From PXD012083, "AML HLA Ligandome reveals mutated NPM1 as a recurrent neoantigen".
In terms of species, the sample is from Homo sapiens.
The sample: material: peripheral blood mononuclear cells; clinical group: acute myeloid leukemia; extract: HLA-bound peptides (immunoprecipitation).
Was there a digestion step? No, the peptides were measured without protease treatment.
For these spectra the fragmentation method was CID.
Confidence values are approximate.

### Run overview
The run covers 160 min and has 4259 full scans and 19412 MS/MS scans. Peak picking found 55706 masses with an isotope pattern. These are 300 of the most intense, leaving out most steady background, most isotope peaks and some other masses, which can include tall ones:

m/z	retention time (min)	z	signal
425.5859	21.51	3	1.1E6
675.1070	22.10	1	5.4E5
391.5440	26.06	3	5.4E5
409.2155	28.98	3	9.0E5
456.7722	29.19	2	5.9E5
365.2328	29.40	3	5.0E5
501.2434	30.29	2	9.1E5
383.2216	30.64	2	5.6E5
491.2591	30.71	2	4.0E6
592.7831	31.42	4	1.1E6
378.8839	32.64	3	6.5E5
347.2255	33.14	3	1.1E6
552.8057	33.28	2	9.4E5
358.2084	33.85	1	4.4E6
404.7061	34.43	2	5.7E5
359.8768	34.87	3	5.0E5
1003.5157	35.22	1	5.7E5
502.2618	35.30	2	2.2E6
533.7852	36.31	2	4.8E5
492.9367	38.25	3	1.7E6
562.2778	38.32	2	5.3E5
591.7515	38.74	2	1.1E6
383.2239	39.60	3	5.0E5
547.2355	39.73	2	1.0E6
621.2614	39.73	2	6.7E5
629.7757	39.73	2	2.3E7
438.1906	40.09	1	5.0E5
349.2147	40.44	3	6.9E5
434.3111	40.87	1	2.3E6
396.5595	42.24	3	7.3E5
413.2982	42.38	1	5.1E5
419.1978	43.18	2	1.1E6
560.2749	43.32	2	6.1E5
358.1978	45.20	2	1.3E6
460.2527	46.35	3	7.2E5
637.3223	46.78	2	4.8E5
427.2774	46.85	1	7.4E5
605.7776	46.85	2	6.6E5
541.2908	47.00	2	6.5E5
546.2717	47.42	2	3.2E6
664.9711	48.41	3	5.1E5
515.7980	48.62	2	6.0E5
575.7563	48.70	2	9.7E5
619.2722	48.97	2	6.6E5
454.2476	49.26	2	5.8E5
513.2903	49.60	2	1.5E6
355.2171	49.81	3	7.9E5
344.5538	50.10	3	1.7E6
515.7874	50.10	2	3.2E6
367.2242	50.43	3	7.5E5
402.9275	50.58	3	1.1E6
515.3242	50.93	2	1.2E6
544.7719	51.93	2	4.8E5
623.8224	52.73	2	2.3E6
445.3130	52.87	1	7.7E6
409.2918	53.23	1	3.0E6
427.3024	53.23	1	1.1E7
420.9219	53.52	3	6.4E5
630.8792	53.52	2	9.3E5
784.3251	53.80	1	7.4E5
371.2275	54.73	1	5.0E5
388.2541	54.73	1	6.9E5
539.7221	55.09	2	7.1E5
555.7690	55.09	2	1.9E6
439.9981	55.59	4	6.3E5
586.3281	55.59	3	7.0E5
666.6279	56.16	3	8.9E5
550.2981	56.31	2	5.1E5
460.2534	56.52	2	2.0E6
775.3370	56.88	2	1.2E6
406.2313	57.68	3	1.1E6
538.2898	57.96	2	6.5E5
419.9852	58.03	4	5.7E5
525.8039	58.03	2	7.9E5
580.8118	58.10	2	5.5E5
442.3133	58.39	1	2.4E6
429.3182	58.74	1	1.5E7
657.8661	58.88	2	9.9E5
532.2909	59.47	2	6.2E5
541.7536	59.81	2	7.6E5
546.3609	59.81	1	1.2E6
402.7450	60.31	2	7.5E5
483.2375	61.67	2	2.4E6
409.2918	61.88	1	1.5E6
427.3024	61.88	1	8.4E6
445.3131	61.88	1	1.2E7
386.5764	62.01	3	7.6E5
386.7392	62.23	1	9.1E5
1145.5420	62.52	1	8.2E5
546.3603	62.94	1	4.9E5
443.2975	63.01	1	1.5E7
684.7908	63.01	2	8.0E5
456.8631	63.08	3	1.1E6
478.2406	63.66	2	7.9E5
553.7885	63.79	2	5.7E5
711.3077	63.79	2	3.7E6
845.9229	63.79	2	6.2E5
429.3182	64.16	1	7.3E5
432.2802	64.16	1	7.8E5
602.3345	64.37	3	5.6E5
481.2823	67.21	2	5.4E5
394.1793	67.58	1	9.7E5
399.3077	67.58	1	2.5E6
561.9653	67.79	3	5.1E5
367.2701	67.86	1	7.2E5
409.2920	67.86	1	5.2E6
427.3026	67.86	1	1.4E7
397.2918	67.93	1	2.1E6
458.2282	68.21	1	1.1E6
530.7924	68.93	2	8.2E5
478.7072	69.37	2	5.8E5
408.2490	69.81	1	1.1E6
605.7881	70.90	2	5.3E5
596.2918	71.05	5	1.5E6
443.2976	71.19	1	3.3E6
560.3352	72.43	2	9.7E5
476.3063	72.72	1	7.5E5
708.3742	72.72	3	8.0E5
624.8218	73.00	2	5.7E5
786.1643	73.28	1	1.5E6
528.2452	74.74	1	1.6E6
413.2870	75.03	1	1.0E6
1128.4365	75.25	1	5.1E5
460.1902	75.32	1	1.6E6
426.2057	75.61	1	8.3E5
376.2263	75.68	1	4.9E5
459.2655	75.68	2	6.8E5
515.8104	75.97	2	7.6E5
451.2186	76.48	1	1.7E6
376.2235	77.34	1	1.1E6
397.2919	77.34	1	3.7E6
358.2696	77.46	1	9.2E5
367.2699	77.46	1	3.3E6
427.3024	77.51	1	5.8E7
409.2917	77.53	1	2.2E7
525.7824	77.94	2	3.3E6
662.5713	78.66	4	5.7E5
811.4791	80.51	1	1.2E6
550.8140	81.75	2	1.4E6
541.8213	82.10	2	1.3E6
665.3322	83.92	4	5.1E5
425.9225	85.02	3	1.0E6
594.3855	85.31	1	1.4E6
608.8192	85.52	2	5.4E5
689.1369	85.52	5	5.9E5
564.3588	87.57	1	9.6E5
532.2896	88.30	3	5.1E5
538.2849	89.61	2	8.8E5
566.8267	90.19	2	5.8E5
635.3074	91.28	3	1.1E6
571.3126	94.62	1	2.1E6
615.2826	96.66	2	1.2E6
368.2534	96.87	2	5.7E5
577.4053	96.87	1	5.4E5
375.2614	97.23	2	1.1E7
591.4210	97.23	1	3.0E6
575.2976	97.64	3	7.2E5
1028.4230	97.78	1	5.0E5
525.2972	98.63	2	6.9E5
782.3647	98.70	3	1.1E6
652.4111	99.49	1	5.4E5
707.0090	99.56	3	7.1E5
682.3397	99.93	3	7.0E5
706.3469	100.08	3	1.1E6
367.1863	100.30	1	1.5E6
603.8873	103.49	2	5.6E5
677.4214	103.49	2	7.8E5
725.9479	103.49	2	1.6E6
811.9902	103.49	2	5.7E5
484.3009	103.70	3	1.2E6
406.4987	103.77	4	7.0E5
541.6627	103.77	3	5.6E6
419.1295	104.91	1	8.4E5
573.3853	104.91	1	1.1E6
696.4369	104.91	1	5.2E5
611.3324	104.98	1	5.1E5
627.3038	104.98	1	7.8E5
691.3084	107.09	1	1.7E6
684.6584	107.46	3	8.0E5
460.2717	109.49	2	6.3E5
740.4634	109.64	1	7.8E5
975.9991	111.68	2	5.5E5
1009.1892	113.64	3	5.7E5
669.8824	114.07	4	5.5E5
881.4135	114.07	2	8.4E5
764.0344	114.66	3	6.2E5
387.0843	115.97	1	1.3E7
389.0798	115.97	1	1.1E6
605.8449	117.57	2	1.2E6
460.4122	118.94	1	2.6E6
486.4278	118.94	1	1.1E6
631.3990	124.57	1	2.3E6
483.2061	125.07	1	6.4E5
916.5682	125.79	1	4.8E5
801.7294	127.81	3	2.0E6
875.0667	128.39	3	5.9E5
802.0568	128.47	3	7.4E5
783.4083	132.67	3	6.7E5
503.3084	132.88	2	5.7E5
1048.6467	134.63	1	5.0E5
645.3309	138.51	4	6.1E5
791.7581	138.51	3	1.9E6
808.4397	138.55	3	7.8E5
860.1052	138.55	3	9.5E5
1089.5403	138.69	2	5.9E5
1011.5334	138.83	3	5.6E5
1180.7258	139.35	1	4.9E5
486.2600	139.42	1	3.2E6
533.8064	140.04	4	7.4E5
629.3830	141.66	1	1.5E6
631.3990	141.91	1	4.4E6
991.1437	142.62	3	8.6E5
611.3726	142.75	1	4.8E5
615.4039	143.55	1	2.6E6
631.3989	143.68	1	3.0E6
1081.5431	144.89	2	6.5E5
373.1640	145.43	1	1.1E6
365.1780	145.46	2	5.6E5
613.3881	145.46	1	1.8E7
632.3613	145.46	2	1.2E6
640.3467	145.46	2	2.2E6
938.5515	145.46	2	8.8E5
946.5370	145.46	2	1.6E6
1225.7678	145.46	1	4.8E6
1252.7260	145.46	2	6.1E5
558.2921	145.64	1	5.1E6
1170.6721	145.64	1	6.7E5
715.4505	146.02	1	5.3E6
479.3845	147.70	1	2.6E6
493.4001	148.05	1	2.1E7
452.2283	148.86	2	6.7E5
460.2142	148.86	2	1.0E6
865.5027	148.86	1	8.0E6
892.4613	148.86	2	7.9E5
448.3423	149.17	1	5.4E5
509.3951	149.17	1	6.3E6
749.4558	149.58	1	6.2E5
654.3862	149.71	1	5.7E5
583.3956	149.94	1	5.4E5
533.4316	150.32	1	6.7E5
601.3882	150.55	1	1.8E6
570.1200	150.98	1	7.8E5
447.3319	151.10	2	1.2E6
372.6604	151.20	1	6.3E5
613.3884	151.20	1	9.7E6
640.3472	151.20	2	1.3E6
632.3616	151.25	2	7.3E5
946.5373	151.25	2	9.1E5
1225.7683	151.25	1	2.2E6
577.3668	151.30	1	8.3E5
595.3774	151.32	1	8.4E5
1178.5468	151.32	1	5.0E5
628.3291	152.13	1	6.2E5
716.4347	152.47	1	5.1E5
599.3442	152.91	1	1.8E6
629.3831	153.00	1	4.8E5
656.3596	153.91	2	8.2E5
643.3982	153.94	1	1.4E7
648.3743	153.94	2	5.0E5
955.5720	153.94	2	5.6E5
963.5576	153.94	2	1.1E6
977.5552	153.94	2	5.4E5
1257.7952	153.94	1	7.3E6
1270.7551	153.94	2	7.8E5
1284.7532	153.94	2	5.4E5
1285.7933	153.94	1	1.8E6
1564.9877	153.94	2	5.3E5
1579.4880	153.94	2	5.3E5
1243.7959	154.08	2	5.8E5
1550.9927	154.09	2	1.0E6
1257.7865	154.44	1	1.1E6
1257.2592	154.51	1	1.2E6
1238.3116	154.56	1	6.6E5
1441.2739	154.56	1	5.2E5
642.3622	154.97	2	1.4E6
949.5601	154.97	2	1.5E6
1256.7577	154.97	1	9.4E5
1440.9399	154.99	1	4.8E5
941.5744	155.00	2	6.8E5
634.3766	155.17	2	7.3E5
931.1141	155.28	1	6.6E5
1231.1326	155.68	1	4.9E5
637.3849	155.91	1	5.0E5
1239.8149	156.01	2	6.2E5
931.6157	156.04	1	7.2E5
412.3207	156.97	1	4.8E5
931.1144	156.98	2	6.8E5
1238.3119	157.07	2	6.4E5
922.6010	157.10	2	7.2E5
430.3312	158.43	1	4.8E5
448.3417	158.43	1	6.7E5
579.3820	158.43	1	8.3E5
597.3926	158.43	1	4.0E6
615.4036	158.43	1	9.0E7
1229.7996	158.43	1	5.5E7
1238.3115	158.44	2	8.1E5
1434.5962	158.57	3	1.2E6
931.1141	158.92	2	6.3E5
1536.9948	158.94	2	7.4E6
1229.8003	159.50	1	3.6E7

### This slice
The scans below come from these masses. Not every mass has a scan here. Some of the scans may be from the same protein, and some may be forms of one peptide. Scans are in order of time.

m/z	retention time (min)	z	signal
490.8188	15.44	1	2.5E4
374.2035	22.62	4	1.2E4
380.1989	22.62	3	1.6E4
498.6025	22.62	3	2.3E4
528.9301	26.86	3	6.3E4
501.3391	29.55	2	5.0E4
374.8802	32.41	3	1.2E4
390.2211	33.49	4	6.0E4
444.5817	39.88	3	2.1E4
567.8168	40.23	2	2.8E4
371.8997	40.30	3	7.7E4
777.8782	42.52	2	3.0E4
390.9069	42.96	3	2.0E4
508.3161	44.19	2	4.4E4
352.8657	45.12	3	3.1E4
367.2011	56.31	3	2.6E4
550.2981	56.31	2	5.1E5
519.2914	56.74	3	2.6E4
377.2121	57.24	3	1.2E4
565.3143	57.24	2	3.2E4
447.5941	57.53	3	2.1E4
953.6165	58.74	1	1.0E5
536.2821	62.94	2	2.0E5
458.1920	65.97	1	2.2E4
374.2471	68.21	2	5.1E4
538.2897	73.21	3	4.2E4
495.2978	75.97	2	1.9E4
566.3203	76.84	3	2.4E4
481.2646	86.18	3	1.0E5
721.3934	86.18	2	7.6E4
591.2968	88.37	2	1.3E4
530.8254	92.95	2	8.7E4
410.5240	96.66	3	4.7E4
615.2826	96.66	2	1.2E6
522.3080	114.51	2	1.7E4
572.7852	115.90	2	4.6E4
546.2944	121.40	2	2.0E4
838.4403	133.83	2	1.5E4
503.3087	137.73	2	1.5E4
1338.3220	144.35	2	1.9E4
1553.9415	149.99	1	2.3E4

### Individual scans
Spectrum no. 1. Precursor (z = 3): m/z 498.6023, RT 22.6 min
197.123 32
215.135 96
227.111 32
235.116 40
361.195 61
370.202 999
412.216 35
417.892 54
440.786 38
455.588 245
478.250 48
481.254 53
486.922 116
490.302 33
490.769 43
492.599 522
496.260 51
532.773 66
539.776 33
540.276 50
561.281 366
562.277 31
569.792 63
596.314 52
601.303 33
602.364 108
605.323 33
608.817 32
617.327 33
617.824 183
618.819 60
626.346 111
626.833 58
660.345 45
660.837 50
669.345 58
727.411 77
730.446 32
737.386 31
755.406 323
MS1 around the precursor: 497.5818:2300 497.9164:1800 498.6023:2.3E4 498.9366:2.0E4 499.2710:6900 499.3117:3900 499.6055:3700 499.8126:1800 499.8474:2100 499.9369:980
Ion assignments:
m/z 215.135: a2
m/z 361.195: y6-H2O^2
m/z 370.202: y6^2
m/z 417.892: y11^3
m/z 455.588: y12^3
m/z 478.250: y4-H2O
m/z 490.769: b9-H2O^2
m/z 492.599: p-H2O^3
m/z 496.260: y4
m/z 532.773: y9-NH3^2
m/z 539.776: b10-NH3^2
m/z 561.281: y10-NH3^2
m/z 569.792: y10^2
m/z 617.327: y11-H2O^2
m/z 617.824: y11-NH3^2
m/z 626.346: y11^2
m/z 660.345: b12^2
m/z 727.411: a7
m/z 737.386: b7-H2O
m/z 755.406: b7
Top candidate: EIIGGRESRPHSR (prob. 90%)
Protein: Cathepsin G (CTSG, P08311)

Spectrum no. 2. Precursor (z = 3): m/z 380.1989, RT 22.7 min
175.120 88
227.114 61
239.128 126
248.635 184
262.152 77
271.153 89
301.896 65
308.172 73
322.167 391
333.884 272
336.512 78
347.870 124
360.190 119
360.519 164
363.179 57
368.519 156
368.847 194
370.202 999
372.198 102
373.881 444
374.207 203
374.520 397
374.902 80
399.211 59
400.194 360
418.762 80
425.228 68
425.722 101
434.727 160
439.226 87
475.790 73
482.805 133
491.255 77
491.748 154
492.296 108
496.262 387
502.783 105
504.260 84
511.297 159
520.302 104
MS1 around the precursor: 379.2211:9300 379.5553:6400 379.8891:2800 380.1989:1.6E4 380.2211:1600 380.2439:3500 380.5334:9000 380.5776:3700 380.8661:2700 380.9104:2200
Against scan 1, the neutral mass is about 355.21 Da lighter. The peaks in common include that scan's y4 and y6^2. Moved by the same mass: that scan's b7 to 400.194 (b4 here).
Ion assignments:
m/z 175.120: y1
m/z 248.635: y4^2
m/z 262.152: y2
m/z 271.153: b3
m/z 322.167: b6^2
m/z 370.202: y6^2
m/z 372.198: a4
m/z 374.520: p-NH3^3
m/z 399.211: y3
m/z 400.194: b4
m/z 425.722: y7-H2O^2
m/z 434.727: y7^2
m/z 439.226: b8^2
m/z 496.262: y4
m/z 504.260: y8-NH3^2
Top candidate: GGRESRPHSR (prob. 99%)
Protein: Cathepsin G (CTSG, P08311)

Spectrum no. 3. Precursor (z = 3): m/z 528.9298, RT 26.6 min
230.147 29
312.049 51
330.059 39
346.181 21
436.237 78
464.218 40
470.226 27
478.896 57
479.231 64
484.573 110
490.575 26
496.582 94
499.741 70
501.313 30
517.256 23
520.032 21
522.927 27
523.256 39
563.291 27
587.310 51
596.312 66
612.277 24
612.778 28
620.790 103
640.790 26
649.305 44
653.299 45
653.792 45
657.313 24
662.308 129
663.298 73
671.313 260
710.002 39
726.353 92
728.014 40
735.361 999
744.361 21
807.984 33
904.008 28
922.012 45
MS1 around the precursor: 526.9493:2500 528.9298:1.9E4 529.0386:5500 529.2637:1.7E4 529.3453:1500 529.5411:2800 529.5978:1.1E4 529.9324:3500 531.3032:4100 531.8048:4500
Ion assignments:
m/z 346.181: b5^2
m/z 436.237: y12^3
m/z 499.741: b8^2
m/z 522.927: p-H2O^3
m/z 523.256: p-NH3^3
m/z 563.291: b4
m/z 587.310: y6
m/z 612.277: b11-NH3^2
m/z 612.778: b11-NH3^2 isotope
m/z 620.790: b11^2
m/z 662.308: b12-H2O^2
m/z 671.313: b12^2
m/z 726.353: b13-H2O^2
m/z 735.361: b13^2
Top candidate: YDRKQSGYGGQTKP (prob. 90%)
Protein: Large ribosomal subunit protein eL42 (RPL36A, P83881) (or a close relative)

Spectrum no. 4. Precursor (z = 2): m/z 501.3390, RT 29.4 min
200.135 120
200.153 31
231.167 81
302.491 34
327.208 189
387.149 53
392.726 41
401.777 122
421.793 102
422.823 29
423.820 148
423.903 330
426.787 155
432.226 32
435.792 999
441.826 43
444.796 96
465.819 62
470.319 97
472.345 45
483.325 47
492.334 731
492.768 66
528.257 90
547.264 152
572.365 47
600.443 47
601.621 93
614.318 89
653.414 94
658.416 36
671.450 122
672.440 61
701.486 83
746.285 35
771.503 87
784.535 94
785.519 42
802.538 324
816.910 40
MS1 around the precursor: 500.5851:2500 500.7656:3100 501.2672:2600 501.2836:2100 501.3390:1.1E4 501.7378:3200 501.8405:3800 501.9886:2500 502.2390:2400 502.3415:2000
Ion assignments:
m/z 200.135: b2
m/z 231.167: y2
m/z 401.777: y7^2
m/z 426.787: b8-H2O^2
m/z 435.792: b8^2
m/z 465.819: y8^2
m/z 472.345: y4
m/z 492.334: p-H2O^2
m/z 600.443: y5
m/z 658.416: b6
m/z 701.486: y6
m/z 771.503: b7
m/z 784.535: y7-H2O
m/z 785.519: y7-NH3
m/z 802.538: y7
Top candidate: AKTTKKIVL (prob. 99%)
Protein: Large ribosomal subunit protein eL42 (RPL36A, P83881) (or a close relative)

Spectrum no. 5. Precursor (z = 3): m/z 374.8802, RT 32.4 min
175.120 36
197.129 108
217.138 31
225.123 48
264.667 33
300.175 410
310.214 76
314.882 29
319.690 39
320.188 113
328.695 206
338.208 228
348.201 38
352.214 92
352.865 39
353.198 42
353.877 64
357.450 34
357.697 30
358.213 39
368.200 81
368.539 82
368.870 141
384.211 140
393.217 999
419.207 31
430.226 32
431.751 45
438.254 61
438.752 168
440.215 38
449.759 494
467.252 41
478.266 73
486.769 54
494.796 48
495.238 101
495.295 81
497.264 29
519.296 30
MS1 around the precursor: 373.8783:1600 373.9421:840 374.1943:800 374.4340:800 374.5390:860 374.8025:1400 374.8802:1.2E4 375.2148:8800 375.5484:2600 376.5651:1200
Ion assignments:
m/z 175.120: y1
m/z 197.129: a2
m/z 225.123: b2
m/z 264.667: y4^2
m/z 300.175: y7^3
m/z 310.214: a3
m/z 328.695: y5^2
m/z 338.208: b3
m/z 384.211: y6-H2O^2
m/z 393.217: y6^2
m/z 449.759: y7^2
m/z 467.252: b4
Top candidate: (pyro)-QILEQPKQR (prob. 98%)
Protein: Nuclear factor NF-kappa-B p105 subunit (NFKB1, P19838)

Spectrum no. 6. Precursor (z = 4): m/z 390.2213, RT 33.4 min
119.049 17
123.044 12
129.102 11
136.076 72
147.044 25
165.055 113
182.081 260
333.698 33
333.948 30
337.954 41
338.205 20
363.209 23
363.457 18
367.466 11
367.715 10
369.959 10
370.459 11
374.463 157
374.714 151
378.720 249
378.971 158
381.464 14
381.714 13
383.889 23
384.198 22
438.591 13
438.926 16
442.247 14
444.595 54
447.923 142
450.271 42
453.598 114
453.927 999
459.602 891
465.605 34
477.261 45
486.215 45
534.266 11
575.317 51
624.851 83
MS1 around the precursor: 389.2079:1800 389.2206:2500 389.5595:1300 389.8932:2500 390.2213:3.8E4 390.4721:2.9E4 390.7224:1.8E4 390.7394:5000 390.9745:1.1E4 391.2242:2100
Ion assignments:
m/z 136.076: imm(Y)
m/z 182.081: y1
m/z 374.714: b6^2
m/z 459.602: b12^3
m/z 477.261: y12^3
Top candidate: KVTQYKKGKDSLY (prob. 80%)
Protein: Large ribosomal subunit protein eL42 (RPL36A, P83881) (or a close relative), if the peptide is right

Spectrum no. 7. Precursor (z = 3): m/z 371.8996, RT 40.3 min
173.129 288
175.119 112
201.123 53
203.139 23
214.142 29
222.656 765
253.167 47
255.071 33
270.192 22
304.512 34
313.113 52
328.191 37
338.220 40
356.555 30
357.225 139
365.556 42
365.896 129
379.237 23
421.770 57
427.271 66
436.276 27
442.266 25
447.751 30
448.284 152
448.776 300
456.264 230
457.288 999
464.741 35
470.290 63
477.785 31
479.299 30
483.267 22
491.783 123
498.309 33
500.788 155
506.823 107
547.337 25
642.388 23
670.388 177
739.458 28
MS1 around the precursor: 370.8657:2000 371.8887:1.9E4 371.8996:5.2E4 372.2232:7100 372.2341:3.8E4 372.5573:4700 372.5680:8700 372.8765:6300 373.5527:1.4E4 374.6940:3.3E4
Ion assignments:
m/z 173.129: a2
m/z 175.119: y1
m/z 201.123: b2
m/z 214.142: y3-NH3^2
m/z 222.656: y3^2
m/z 270.192: internal-LR
m/z 338.220: y8^3
m/z 365.896: p-H2O^3
m/z 421.770: y6^2
m/z 448.284: y7-H2O^2
m/z 448.776: y7-NH3^2
m/z 457.288: y7^2
m/z 470.290: b8^2
m/z 498.309: y8-NH3^2
m/z 506.823: y8^2
m/z 670.388: b6
Top candidate: TVALREIRR (prob. 99%)
Protein: Histone H3.1 (H3C1, P68431) (or a close relative)

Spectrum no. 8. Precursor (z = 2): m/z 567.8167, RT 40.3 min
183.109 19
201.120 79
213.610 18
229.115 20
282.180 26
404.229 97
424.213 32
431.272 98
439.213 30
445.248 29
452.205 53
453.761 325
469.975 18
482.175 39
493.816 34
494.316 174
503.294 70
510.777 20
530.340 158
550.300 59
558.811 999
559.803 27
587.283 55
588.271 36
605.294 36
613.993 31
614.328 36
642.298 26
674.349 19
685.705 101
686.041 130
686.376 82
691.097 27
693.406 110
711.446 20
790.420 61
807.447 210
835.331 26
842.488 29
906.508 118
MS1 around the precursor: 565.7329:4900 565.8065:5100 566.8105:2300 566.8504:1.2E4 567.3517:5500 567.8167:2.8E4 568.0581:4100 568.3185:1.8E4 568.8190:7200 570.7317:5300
Ion assignments:
m/z 201.120: a2
m/z 229.115: b2
m/z 404.229: y6^2
m/z 424.213: b4-H2O
m/z 431.272: y3
m/z 445.248: y7-NH3^2
m/z 453.761: y7^2
m/z 503.294: y8^2
m/z 530.340: y4
m/z 558.811: p-H2O^2
m/z 587.283: b5-H2O
m/z 588.271: b5-NH3
m/z 605.294: b5
m/z 693.406: y5
m/z 790.420: y6-NH3
m/z 807.447: y6
m/z 906.508: y7
Top candidate: EVVNYVQKR (prob. 99%)
Protein: RecQ-mediated genome instability protein 1 (RMI1, Q9H9A7)

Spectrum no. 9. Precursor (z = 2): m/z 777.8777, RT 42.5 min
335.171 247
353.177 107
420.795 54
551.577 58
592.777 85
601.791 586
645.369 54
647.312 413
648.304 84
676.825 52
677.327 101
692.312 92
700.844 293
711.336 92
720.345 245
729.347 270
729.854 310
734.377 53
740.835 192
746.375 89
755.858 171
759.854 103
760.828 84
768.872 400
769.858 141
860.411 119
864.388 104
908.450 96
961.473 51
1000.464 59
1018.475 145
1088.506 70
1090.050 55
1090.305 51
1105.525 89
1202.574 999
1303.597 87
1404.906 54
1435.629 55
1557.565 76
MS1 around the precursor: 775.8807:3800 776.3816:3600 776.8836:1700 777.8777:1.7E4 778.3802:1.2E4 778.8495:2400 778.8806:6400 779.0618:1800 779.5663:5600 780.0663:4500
Ion assignments:
m/z 335.171: b4-H2O
m/z 353.177: b4
m/z 592.777: y13-H2O^2
m/z 601.791: y13^2
m/z 647.312: y7
m/z 676.825: b15^2
m/z 677.327: b8-H2O
m/z 700.844: y15^2
m/z 711.336: b16-H2O^2
m/z 720.345: b16^2
m/z 729.347: y16^2
m/z 729.854: y16^2 isotope
m/z 746.375: y8
m/z 768.872: p-H2O^2
m/z 860.411: y9
m/z 908.450: b10
m/z 961.473: y10
m/z 1000.464: y11-H2O
m/z 1018.475: y11
m/z 1088.506: y12-NH3
m/z 1105.525: y12
m/z 1202.574: y13
Top candidate: PGPTPSGTNVGSSGRSP (prob. 99%)
Protein: Protein transport protein Sec61 subunit beta (SEC61B, P60468)

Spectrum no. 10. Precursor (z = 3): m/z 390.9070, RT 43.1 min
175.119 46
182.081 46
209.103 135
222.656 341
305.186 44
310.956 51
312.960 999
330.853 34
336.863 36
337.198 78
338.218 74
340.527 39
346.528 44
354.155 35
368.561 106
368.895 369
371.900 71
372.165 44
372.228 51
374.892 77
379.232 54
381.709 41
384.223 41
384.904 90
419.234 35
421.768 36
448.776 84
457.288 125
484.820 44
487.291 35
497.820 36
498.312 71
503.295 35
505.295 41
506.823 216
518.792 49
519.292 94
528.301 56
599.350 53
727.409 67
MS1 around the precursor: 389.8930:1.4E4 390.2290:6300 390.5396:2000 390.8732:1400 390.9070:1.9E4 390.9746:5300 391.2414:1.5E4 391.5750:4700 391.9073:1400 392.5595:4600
Compared with scan 7, this peptide measures about 57.02 Da heavier. Shared peaks include that scan's y1, y3^2, y6^2, y7^2, y8^2 and y8^3. Shifted by that mass: that scan's b6 to 727.409 (b7 here).
Ion assignments:
m/z 175.119: y1
m/z 222.656: y3^2
m/z 338.218: y8^3
m/z 371.900: y9^3
m/z 384.904: p-H2O^3
m/z 421.768: y6^2
m/z 448.776: y7-NH3^2
m/z 457.288: y7^2
m/z 497.820: y8-H2O^2
m/z 498.312: y8-NH3^2
m/z 506.823: y8^2
m/z 727.409: b7
Top candidate: GTVALREIRR (prob. 99%)
Protein: Histone H3.1 (H3C1, P68431) (or a close relative)

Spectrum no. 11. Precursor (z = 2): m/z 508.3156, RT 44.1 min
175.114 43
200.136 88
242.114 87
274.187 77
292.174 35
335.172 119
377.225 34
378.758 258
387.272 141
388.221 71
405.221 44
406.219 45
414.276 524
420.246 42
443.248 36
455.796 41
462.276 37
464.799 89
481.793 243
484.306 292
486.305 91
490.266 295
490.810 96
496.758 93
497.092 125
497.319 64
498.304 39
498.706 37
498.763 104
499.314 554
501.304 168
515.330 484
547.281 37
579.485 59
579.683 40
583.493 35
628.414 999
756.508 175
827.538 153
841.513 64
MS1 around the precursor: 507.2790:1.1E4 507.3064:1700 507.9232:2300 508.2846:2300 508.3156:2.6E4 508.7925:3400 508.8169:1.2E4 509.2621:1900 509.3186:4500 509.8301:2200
Ion assignments:
m/z 242.114: b3-H2O
m/z 274.187: y2
m/z 378.758: y6^2
m/z 387.272: y3
m/z 388.221: b4
m/z 414.276: y7^2
m/z 455.796: y8-H2O^2
m/z 464.799: y8^2
m/z 497.319: y4-H2O
m/z 498.304: y4-NH3
m/z 499.314: p-H2O^2
m/z 501.304: b5
m/z 515.330: y4
m/z 628.414: y5
m/z 756.508: y6
m/z 827.538: y7
m/z 841.513: b8
Top candidate: STAKIQIVR (prob. 99%)
Protein: 2'-5'-oligoadenylate synthase 2 (OAS2, P29728)

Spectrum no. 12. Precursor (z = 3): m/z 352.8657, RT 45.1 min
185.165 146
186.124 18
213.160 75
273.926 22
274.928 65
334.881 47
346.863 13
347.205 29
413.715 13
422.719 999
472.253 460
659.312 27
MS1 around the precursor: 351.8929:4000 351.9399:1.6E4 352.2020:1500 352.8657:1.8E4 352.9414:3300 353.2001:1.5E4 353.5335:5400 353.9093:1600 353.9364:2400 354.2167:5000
Ion assignments:
m/z 185.165: a2
m/z 186.124: internal-GK
m/z 213.160: b2
m/z 346.863: p-H2O^3
m/z 413.715: y7-H2O^2
m/z 422.719: y7^2
m/z 472.253: y8^2
m/z 659.312: y5
Top candidate: IVGKYGTRY (prob. 90%)
Protein: Large ribosomal subunit protein eL43 (RPL37A, P61513)

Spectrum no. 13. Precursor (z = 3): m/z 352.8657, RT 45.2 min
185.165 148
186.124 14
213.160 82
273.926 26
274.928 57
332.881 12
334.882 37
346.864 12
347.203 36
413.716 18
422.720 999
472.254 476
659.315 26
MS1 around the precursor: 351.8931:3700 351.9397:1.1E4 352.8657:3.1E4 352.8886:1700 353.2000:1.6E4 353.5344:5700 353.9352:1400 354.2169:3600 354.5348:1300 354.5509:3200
The same precursor as scan 12 and at about the same time. The peaks in common include that scan's b2, y5, y7^2 and y8^2.
Ion assignments:
m/z 185.165: a2
m/z 186.124: internal-GK
m/z 213.160: b2
m/z 346.864: p-H2O^3
m/z 413.716: y7-H2O^2
m/z 422.720: y7^2
m/z 472.254: y8^2
m/z 659.315: y5
Top candidate: IVGKYGTRY (prob. 90%)
Protein: Large ribosomal subunit protein eL43 (RPL37A, P61513)

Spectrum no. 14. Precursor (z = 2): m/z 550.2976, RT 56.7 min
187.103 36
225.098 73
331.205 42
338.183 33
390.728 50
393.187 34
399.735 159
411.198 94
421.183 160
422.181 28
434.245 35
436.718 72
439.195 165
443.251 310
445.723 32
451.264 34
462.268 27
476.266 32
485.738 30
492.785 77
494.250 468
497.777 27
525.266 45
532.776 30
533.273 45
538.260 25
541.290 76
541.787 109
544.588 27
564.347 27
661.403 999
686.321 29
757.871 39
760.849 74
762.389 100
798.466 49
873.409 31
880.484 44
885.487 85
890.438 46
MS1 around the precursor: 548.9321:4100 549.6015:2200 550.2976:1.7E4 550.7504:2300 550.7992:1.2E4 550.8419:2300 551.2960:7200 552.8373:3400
Ion assignments:
m/z 225.098: internal-SH
m/z 331.205: y5^2
m/z 338.183: y2
m/z 399.735: y6^2
m/z 411.198: a4
m/z 421.183: b4-H2O
m/z 434.245: y3-NH3
m/z 439.195: b4
m/z 443.251: y7^2
m/z 451.264: y3
m/z 492.785: y8^2
m/z 541.290: p-H2O^2
m/z 541.787: p-NH3^2
m/z 564.347: y4
m/z 661.403: y5
m/z 798.466: y6
m/z 885.487: y7
Top candidate: DVSHPIIYR (prob. 99%)
Protein: Protein fem-1 homolog B (FEM1B, Q9UK73)

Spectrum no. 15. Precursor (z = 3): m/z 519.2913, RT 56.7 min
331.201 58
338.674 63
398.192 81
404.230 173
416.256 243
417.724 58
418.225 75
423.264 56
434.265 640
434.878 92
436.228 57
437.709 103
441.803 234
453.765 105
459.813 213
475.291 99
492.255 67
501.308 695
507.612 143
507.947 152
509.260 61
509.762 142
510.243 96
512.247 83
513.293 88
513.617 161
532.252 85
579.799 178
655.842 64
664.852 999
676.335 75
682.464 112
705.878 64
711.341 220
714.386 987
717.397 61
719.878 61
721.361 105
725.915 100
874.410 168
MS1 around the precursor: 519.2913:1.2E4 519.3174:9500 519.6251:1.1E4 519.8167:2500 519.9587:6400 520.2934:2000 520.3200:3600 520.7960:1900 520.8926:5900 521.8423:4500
Ion assignments:
m/z 423.264: b8^2
m/z 437.709: y8^2
m/z 513.293: p-H2O^3
m/z 513.617: p-NH3^3
m/z 579.799: y11^2
m/z 655.842: y13-H2O^2
m/z 664.852: y13^2
m/z 682.464: b7
m/z 705.878: y14-NH3^2
m/z 711.341: y7
m/z 714.386: y14^2
m/z 717.397: b14-NH3^2
m/z 725.915: b14^2
m/z 874.410: y8
Top candidate: KVGIVGKYGTRYGAS (prob. 90%)
Protein: Large ribosomal subunit protein eL43 (RPL37A, P61513)

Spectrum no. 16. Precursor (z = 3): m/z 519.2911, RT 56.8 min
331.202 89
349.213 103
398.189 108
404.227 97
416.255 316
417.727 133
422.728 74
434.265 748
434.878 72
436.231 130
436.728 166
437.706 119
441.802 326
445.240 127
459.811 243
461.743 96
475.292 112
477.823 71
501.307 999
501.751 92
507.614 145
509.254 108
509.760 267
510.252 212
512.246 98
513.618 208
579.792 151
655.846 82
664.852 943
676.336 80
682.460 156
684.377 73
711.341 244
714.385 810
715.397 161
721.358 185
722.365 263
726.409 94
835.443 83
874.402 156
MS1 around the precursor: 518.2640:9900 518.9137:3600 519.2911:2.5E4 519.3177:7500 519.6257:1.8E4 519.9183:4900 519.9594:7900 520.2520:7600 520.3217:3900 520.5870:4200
Same precursor as scan 15 and at about the same time. Shared peaks include scan 15's b7, y7, y8, y8^2, y11^2, y13^2 and y14^2.
Ion assignments:
m/z 437.706: y8^2
m/z 501.751: y9^2
m/z 513.618: p-NH3^3
m/z 579.792: y11^2
m/z 655.846: y13-H2O^2
m/z 664.852: y13^2
m/z 682.460: b7
m/z 711.341: y7
m/z 714.385: y14^2
m/z 874.402: y8
Top candidate: KVGIVGKYGTRYGAS (prob. 90%)
Protein: Large ribosomal subunit protein eL43 (RPL37A, P61513)

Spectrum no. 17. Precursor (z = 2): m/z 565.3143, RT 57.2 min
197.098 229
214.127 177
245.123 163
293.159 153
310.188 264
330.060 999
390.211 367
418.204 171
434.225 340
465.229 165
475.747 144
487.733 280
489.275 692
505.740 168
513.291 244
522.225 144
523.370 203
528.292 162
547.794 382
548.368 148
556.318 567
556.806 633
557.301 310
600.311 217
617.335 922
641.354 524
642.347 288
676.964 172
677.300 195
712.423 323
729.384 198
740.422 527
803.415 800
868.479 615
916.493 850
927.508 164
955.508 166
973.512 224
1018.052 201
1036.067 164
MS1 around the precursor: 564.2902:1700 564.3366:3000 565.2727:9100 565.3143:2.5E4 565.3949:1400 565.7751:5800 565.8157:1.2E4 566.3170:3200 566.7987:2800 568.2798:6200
Ion assignments:
m/z 214.127: b2
m/z 245.123: y2-NH3
m/z 310.188: b3-NH3
m/z 390.211: y3
m/z 489.275: y4
m/z 513.291: b4
m/z 528.292: y8-NH3^2
m/z 556.318: p-H2O^2
m/z 556.806: p-NH3^2
m/z 600.311: y5-NH3
m/z 617.335: y5
m/z 641.354: b5
m/z 712.423: a6
m/z 740.422: b6
m/z 803.415: y6
m/z 868.479: b7
m/z 916.493: y7
m/z 927.508: a8
m/z 955.508: b8
Top candidate: GRLWQVQSR (prob. 99%)
Protein: Serine/threonine-protein kinase Kist (UHMK1, Q8TAS1)

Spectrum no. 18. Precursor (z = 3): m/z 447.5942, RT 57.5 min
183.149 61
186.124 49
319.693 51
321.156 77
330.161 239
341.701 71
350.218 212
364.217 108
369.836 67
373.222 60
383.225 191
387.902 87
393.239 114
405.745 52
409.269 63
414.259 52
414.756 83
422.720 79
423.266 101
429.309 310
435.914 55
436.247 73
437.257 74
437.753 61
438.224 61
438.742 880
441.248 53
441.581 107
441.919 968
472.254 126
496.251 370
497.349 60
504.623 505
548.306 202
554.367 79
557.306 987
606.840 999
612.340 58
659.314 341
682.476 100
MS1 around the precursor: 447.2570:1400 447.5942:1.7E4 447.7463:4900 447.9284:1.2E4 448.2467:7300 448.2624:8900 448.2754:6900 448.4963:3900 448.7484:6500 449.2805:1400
Compared with scan 16, the neutral mass is about 215.09 Da lighter. Moved by the same mass, divided by the ion's charge: scan 16's y7 to 496.251 (y4 here), y8 to 659.314 (y5 here), y8^2 to 330.161 (y5^2 here), y11^2 to 472.254 (y8^2 here), y13^2 to 557.306 (y10^2 here).
Ion assignments:
m/z 186.124: internal-GK
m/z 321.156: y2-NH3
m/z 330.161: y5^2
m/z 414.259: b8-H2O^2
m/z 414.756: b8-NH3^2
m/z 422.720: y7^2
m/z 423.266: b8^2
m/z 441.919: p-NH3^3
m/z 472.254: y8^2
m/z 496.251: y4
m/z 497.349: b5
m/z 548.306: y10-H2O^2
m/z 554.367: b6
m/z 557.306: y10^2
m/z 606.840: y11^2
m/z 659.314: y5
Top candidate: KVGIVGKYGTRY (prob. 99%)
Protein: Large ribosomal subunit protein eL43 (RPL37A, P61513)

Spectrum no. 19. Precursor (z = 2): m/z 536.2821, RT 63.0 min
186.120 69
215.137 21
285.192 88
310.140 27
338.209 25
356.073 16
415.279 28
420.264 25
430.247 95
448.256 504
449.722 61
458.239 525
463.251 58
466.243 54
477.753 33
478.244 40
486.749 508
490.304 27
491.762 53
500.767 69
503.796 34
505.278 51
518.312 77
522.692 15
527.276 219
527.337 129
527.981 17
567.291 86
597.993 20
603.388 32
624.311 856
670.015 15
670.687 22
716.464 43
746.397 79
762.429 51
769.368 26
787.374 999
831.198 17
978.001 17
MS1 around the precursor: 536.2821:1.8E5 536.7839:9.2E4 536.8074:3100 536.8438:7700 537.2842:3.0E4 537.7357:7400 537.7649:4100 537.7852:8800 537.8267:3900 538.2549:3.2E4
Ion assignments:
m/z 285.192: b3
m/z 310.140: y3
m/z 420.264: a4
m/z 430.247: b4-H2O
m/z 448.256: b4
m/z 449.722: y8-NH3^2
m/z 458.239: y8^2
m/z 463.251: b8^2
m/z 466.243: y4
m/z 478.244: internal-YGTR
m/z 486.749: y9^2
m/z 491.762: b9^2
m/z 505.278: b5
m/z 527.276: p-H2O^2
m/z 567.291: y5
m/z 624.311: y6
m/z 762.429: b7
m/z 769.368: y7-H2O
m/z 787.374: y7
Top candidate: VGKYGTRYGA (prob. 99%)
Protein: Large ribosomal subunit protein eL43 (RPL37A, P61513)

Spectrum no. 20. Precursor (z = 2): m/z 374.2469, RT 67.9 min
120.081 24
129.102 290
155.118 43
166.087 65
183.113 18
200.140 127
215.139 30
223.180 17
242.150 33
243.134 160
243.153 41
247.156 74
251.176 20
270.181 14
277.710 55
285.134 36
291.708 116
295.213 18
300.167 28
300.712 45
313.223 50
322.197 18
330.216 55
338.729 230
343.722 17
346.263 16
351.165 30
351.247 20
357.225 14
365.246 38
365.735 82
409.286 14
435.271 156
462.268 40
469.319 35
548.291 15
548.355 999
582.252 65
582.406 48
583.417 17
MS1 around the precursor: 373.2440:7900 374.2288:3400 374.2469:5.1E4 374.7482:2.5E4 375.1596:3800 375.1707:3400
Ion assignments: no assignments
Top candidate: not identified

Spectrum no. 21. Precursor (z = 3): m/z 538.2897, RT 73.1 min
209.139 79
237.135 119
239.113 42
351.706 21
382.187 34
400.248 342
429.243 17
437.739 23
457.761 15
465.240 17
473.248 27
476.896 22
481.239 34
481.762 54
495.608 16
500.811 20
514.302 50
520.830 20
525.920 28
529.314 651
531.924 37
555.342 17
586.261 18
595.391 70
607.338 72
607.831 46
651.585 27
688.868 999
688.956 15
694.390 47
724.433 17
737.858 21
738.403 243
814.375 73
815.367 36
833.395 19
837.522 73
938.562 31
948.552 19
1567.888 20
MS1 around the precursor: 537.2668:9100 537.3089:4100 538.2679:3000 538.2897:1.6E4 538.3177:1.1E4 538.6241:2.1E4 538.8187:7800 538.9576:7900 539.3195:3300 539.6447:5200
Ion assignments:
m/z 209.139: a2
m/z 237.135: b2
m/z 382.187: b3-H2O
m/z 400.248: y6^2
m/z 457.761: y7^2
m/z 514.302: y8^2
m/z 555.342: y4-NH3
m/z 586.261: b5
m/z 607.338: y10^2
m/z 688.868: y11^2
m/z 738.403: y12^2
m/z 814.375: b7
Top candidate: HVYGELDVQIQRR (prob. 99%)
Protein: Coagulation factor XIII A chain (F13A1, P00488)

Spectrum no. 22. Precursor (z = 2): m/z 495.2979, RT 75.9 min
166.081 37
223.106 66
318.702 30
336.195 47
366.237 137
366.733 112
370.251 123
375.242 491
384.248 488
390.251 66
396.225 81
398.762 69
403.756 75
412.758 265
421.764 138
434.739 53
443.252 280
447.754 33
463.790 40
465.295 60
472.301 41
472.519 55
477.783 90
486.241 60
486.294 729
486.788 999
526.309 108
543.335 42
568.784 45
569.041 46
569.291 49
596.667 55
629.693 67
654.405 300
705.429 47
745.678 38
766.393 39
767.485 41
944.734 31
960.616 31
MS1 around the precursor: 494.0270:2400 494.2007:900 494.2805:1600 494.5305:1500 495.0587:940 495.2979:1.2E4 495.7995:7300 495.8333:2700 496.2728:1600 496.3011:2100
Ion assignments:
m/z 223.106: y2
m/z 318.702: b6-H2O^2
m/z 336.195: y3
m/z 370.251: a3
m/z 375.242: b7-H2O^2
m/z 384.248: b7^2
m/z 403.756: b8-H2O^2
m/z 412.758: b8^2
m/z 486.294: p-H2O^2
m/z 486.788: p-NH3^2
m/z 526.309: b5
m/z 654.405: b6
m/z 705.429: y7
m/z 767.485: b7
Top candidate: QRLGAKLGF (prob. 99%)
Protein: V-type proton ATPase 116 kDa subunit a 2 (ATP6V0A2, Q9Y487)

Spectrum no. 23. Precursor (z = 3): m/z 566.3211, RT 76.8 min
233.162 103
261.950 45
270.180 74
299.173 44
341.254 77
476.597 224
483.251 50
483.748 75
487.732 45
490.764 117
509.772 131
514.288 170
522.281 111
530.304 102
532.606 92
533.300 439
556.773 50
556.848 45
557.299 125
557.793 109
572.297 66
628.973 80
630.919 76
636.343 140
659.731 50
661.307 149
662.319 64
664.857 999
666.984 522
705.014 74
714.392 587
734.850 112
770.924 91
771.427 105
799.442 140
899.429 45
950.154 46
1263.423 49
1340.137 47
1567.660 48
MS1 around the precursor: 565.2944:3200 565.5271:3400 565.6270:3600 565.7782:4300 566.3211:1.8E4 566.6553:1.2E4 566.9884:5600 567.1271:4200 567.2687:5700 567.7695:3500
Ion assignments:
m/z 270.180: b3
m/z 476.597: y13^3
m/z 490.764: y9^2
m/z 514.288: y14^3
m/z 533.300: y15^3
m/z 572.297: y10^2
m/z 636.343: y11^2
m/z 664.857: y12^2
m/z 714.392: y13^2
m/z 770.924: y14^2
m/z 771.427: y14^2 isotope
m/z 799.442: y15^2
Top candidate: VGIVGKYGTRYGASLR (prob. 90%)
Protein: Large ribosomal subunit protein eL43 (RPL37A, P61513)

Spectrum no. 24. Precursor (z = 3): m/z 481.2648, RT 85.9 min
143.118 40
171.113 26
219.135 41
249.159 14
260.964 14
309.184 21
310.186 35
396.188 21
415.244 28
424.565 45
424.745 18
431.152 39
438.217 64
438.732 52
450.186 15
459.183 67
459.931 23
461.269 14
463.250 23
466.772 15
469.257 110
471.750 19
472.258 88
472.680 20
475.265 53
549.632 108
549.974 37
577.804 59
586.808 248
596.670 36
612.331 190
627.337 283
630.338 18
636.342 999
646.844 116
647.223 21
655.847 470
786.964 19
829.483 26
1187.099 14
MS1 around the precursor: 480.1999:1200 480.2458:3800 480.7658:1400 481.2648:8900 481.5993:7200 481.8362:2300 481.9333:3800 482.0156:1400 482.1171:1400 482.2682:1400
Ion assignments:
m/z 143.118: a2
m/z 171.113: b2
m/z 219.135: y2
m/z 424.565: y12^3
m/z 466.772: b9^2
m/z 475.265: p-H2O^3
m/z 577.804: y11-H2O^2
m/z 586.808: y11^2
m/z 612.331: b12^2
m/z 627.337: y12-H2O^2
m/z 636.342: y12^2
m/z 646.844: b13-H2O^2
m/z 655.847: b13^2
Top candidate: GIVGKYGTRYGASL (prob. 90%)
Protein: Large ribosomal subunit protein eL43 (RPL37A, P61513)

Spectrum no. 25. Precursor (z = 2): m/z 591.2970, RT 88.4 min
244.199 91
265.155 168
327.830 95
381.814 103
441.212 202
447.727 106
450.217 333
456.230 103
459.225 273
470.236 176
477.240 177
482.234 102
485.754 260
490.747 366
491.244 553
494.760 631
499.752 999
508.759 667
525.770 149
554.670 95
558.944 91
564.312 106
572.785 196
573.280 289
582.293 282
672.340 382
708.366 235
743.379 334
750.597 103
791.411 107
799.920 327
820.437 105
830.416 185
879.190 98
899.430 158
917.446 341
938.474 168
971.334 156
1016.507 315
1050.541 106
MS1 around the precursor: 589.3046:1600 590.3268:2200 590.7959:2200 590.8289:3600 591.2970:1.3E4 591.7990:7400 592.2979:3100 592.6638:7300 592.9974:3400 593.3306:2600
Ion assignments:
m/z 265.155: y2
m/z 450.217: b9-H2O^2
m/z 459.225: b9^2
m/z 499.752: b10-H2O^2
m/z 508.759: b10^2
m/z 525.770: y10^2
m/z 573.280: b5
m/z 582.293: p-H2O^2
m/z 672.340: b6
m/z 743.379: b7
m/z 830.416: b8
m/z 899.430: b9-H2O
m/z 917.446: b9
m/z 1016.507: b10
m/z 1050.541: y10
Top candidate: MPKSEVASSVF (prob. 99%)
Protein: Oxysterol-binding protein-related protein 11 (OSBPL11, Q9BXB4)

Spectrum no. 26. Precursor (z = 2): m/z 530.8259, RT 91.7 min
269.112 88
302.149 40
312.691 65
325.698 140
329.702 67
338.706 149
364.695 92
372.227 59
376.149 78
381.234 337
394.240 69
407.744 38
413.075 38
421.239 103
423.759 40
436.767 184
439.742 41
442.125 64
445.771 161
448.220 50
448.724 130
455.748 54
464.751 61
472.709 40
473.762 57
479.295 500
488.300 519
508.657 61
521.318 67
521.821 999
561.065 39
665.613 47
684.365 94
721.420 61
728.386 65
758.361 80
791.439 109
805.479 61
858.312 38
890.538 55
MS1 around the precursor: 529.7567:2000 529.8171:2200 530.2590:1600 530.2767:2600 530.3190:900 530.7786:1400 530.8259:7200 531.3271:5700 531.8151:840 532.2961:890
Ion assignments: no assignments
Top candidate: not identified

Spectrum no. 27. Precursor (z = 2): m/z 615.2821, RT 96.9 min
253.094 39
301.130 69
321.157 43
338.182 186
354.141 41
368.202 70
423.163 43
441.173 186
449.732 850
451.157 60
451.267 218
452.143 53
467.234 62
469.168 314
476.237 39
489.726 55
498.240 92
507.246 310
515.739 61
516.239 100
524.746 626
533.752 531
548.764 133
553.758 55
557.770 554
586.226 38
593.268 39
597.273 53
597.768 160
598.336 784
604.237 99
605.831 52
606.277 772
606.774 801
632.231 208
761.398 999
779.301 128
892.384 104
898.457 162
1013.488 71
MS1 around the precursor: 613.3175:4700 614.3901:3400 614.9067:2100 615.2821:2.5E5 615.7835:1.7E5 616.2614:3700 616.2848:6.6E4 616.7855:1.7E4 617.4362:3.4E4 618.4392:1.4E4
Ion assignments:
m/z 253.094: internal-DH
m/z 301.130: internal-HY
m/z 321.157: y2-NH3
m/z 338.182: y2
m/z 354.141: internal-TDH
m/z 441.173: a4
m/z 449.732: y6^2
m/z 451.157: b4-H2O
m/z 451.267: y3
m/z 469.168: b4
m/z 498.240: y7-H2O^2
m/z 507.246: y7^2
m/z 515.739: b8-H2O^2
m/z 524.746: b8^2
m/z 548.764: y8-H2O^2
m/z 557.770: y8^2
m/z 598.336: y4
m/z 604.237: a5
m/z 606.277: p-H2O^2
m/z 606.774: p-NH3^2
m/z 632.231: b5
m/z 761.398: y5
m/z 779.301: b6
m/z 892.384: b7
m/z 898.457: y6
m/z 1013.488: y7
Top candidate: DTDHYFLRY (prob. 99%)
Protein: GPI-anchor transamidase component PIGT (PIGT, Q969N2)

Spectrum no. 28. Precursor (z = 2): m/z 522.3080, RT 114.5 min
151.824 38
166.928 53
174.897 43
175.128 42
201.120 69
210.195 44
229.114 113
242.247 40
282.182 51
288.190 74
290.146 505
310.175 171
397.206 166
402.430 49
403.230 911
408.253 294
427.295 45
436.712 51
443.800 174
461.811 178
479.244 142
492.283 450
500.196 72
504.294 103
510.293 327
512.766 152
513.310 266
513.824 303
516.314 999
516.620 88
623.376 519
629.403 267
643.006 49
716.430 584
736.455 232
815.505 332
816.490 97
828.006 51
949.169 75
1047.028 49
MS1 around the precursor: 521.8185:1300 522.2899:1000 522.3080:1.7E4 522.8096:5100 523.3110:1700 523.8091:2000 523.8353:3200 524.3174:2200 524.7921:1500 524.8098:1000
Ion assignments:
m/z 290.146: y2
m/z 310.175: b3-H2O
m/z 397.206: b4-H2O
m/z 403.230: y3
m/z 408.253: y7^2
m/z 510.293: b5-H2O
m/z 516.314: y4
m/z 623.376: b6-H2O
m/z 629.403: y5
m/z 716.430: y6
m/z 736.455: b7-H2O
m/z 815.505: y7
Top candidate: EVVSLLLDR (prob. 99%)
Protein: Ankyrin repeat and KH domain-containing protein 1 (ANKHD1, Q8IWZ3) (or a close relative)

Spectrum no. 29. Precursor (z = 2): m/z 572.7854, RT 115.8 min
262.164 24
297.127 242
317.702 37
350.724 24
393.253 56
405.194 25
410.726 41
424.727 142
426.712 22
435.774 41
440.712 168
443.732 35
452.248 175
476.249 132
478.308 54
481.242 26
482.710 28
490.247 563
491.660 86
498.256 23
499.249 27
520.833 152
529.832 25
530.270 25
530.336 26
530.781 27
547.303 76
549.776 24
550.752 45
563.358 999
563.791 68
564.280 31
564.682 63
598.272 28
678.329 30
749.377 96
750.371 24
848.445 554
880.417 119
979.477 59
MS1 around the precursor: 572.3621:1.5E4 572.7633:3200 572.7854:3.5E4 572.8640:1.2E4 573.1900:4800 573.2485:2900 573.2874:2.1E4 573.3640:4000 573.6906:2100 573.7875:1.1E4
Ion assignments:
m/z 297.127: y2
m/z 424.727: b7^2
m/z 481.242: b8-H2O^2
m/z 490.247: b8^2
m/z 530.270: b4-NH3
m/z 547.303: b4
m/z 598.272: y5
m/z 749.377: b6
m/z 848.445: b7
m/z 979.477: b8
Top candidate: KRFDMAVMF (prob. 99%)
Protein: RNA polymerase II-associated protein 3 (RPAP3, Q9H6T3)

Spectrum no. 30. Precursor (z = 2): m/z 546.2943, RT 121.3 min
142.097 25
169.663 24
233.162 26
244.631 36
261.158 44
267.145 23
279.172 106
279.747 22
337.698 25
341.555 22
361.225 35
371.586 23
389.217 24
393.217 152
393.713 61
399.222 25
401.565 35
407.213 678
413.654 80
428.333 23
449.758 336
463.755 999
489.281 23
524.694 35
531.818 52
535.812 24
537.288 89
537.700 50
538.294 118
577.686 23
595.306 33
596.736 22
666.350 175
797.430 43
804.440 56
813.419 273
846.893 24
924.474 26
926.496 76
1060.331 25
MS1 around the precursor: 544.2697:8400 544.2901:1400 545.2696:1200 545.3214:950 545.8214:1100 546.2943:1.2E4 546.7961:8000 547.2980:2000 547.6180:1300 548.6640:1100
Ion assignments:
m/z 261.158: y2-H2O
m/z 279.172: y2
m/z 389.217: internal-LGAF
m/z 407.213: b7^2
m/z 463.755: b8^2
m/z 537.288: p-H2O^2
m/z 538.294: b4
m/z 666.350: b6
m/z 804.440: y7
m/z 813.419: b7
m/z 926.496: b8
Top candidate: MRHLGAFLF (prob. 99%)
Protein: Transcobalamin-2 (TCN2, P20062)

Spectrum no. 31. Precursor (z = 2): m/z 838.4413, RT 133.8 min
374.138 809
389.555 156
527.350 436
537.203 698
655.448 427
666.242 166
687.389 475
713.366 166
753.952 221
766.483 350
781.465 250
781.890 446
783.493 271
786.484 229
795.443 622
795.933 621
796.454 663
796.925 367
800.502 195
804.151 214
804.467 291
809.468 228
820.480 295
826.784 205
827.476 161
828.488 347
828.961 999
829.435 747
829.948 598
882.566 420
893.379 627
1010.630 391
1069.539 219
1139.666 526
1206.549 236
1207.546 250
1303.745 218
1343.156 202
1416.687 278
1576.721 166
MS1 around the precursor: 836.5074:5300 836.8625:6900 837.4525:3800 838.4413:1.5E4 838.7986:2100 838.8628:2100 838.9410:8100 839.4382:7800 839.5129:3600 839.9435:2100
Ion assignments:
m/z 374.138: b3
m/z 527.350: y5
m/z 537.203: b4
m/z 655.448: y6
m/z 666.242: b5
m/z 687.389: y12^2
m/z 766.483: y7-NH3
m/z 783.493: y7
m/z 829.435: p-H2O^2
m/z 882.566: y8
m/z 893.379: b7
m/z 1010.630: y9
m/z 1139.666: y10
m/z 1206.549: b10
m/z 1207.546: b10 isotope
m/z 1416.687: b12
Top candidate: (ac)-MEAYEQVQKGPLKL (prob. 99%)
Protein: Protein FAM32A (FAM32A, Q9Y421)

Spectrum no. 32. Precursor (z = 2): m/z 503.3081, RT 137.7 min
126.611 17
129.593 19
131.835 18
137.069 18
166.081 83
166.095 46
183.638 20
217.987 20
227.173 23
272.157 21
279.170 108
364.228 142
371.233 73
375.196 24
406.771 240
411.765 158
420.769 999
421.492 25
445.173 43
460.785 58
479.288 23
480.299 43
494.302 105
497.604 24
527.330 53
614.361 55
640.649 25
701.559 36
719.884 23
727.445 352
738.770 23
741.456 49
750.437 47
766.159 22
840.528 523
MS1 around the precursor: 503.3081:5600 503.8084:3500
Ion assignments:
m/z 227.173: internal-LL
m/z 279.170: y2
m/z 364.228: b7^2
m/z 411.765: b8-H2O^2
m/z 420.769: b8^2
m/z 479.288: y4
m/z 494.302: p-H2O^2
m/z 527.330: b5
m/z 614.361: b6
m/z 727.445: b7
m/z 750.437: y7
m/z 840.528: b8
Top candidate: VRTGLSLLF (prob. 60%); alternatively LRKESLIF (prob. 25%)
Protein: Probable E3 ubiquitin-protein ligase HERC1 (HERC1, Q15751), if the peptide is right

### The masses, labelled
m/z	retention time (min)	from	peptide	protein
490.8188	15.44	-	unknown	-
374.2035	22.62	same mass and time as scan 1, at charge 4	EIIGGRESRPHSR	CTSG
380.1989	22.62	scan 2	GGRESRPHSR	CTSG
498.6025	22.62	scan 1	EIIGGRESRPHSR	CTSG
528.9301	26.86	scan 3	YDRKQSGYGGQTKP	RPL36A (or a close relative)
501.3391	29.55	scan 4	AKTTKKIVL	RPL36A (or a close relative)
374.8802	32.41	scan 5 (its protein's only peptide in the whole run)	(pyro)-QILEQPKQR	NFKB1 (rests on one peptide)
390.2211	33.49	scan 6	KVTQYKKGKDSLY (uncertain)	RPL36A (or a close relative), if the peptide is right
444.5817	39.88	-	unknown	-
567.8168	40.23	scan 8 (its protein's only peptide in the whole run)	EVVNYVQKR	RMI1 (rests on one peptide)
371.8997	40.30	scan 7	TVALREIRR	H3C1 (or a close relative)
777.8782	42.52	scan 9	PGPTPSGTNVGSSGRSP	SEC61B
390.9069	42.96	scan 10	GTVALREIRR	H3C1 (or a close relative)
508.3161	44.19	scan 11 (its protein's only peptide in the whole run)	STAKIQIVR	OAS2 (rests on one peptide)
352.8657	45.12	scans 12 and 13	IVGKYGTRY	RPL37A
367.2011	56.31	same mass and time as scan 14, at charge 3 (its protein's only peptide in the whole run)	DVSHPIIYR	FEM1B (rests on one peptide)
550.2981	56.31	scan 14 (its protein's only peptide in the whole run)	DVSHPIIYR	FEM1B (rests on one peptide)
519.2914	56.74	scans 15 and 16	KVGIVGKYGTRYGAS	RPL37A
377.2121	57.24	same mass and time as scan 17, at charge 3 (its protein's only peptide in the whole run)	GRLWQVQSR	UHMK1 (rests on one peptide)
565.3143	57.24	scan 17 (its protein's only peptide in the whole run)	GRLWQVQSR	UHMK1 (rests on one peptide)
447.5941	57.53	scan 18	KVGIVGKYGTRY	RPL37A
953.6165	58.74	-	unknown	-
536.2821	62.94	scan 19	VGKYGTRYGA	RPL37A
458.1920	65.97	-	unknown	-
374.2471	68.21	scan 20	unknown	-
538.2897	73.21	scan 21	HVYGELDVQIQRR	F13A1
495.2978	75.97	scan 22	QRLGAKLGF	ATP6V0A2
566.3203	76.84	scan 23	VGIVGKYGTRYGASLR	RPL37A
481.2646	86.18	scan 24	GIVGKYGTRYGASL	RPL37A
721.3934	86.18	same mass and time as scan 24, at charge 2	GIVGKYGTRYGASL	RPL37A
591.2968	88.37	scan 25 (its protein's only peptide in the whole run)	MPKSEVASSVF	OSBPL11 (rests on one peptide)
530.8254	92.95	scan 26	unknown	-
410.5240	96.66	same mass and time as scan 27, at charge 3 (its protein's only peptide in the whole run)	DTDHYFLRY	PIGT (rests on one peptide)
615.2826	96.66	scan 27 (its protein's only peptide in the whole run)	DTDHYFLRY	PIGT (rests on one peptide)
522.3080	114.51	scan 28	EVVSLLLDR	ANKHD1 (or a close relative)
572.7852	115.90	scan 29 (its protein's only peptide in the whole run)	KRFDMAVMF	RPAP3 (rests on one peptide)
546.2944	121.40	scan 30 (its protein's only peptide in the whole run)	MRHLGAFLF	TCN2 (rests on one peptide)
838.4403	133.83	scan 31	(ac)-MEAYEQVQKGPLKL	FAM32A
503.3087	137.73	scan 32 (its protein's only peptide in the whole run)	VRTGLSLLF (uncertain)	HERC1, if the peptide is right (rests on one peptide)
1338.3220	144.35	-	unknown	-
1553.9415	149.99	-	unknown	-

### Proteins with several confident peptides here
- Scans 1 and 2: 2 peptides of Cathepsin G (CTSG, P08311). These scans cover residues 20-32 of its 255 residues.
- Scans 3 and 4: 2 peptides of Large ribosomal subunit protein eL42 (RPL36A, P83881). These scans cover residues 41-54 and 60-68 of its 106 residues. Each could also come from a close relative. Scan 6 may belong here too.
- Scans 7 and 10: 2 peptides of Histone H3.1 (H3C1, P68431). These scans cover residues 45-54 of its 136 residues. Each could also come from a close relative.
- Scans 12, 13, 15, 16, 18, 19, 23 and 24: 6 peptides of Large ribosomal subunit protein eL43 (RPL37A, P61513). These scans cover residues 7-23 of its 92 residues.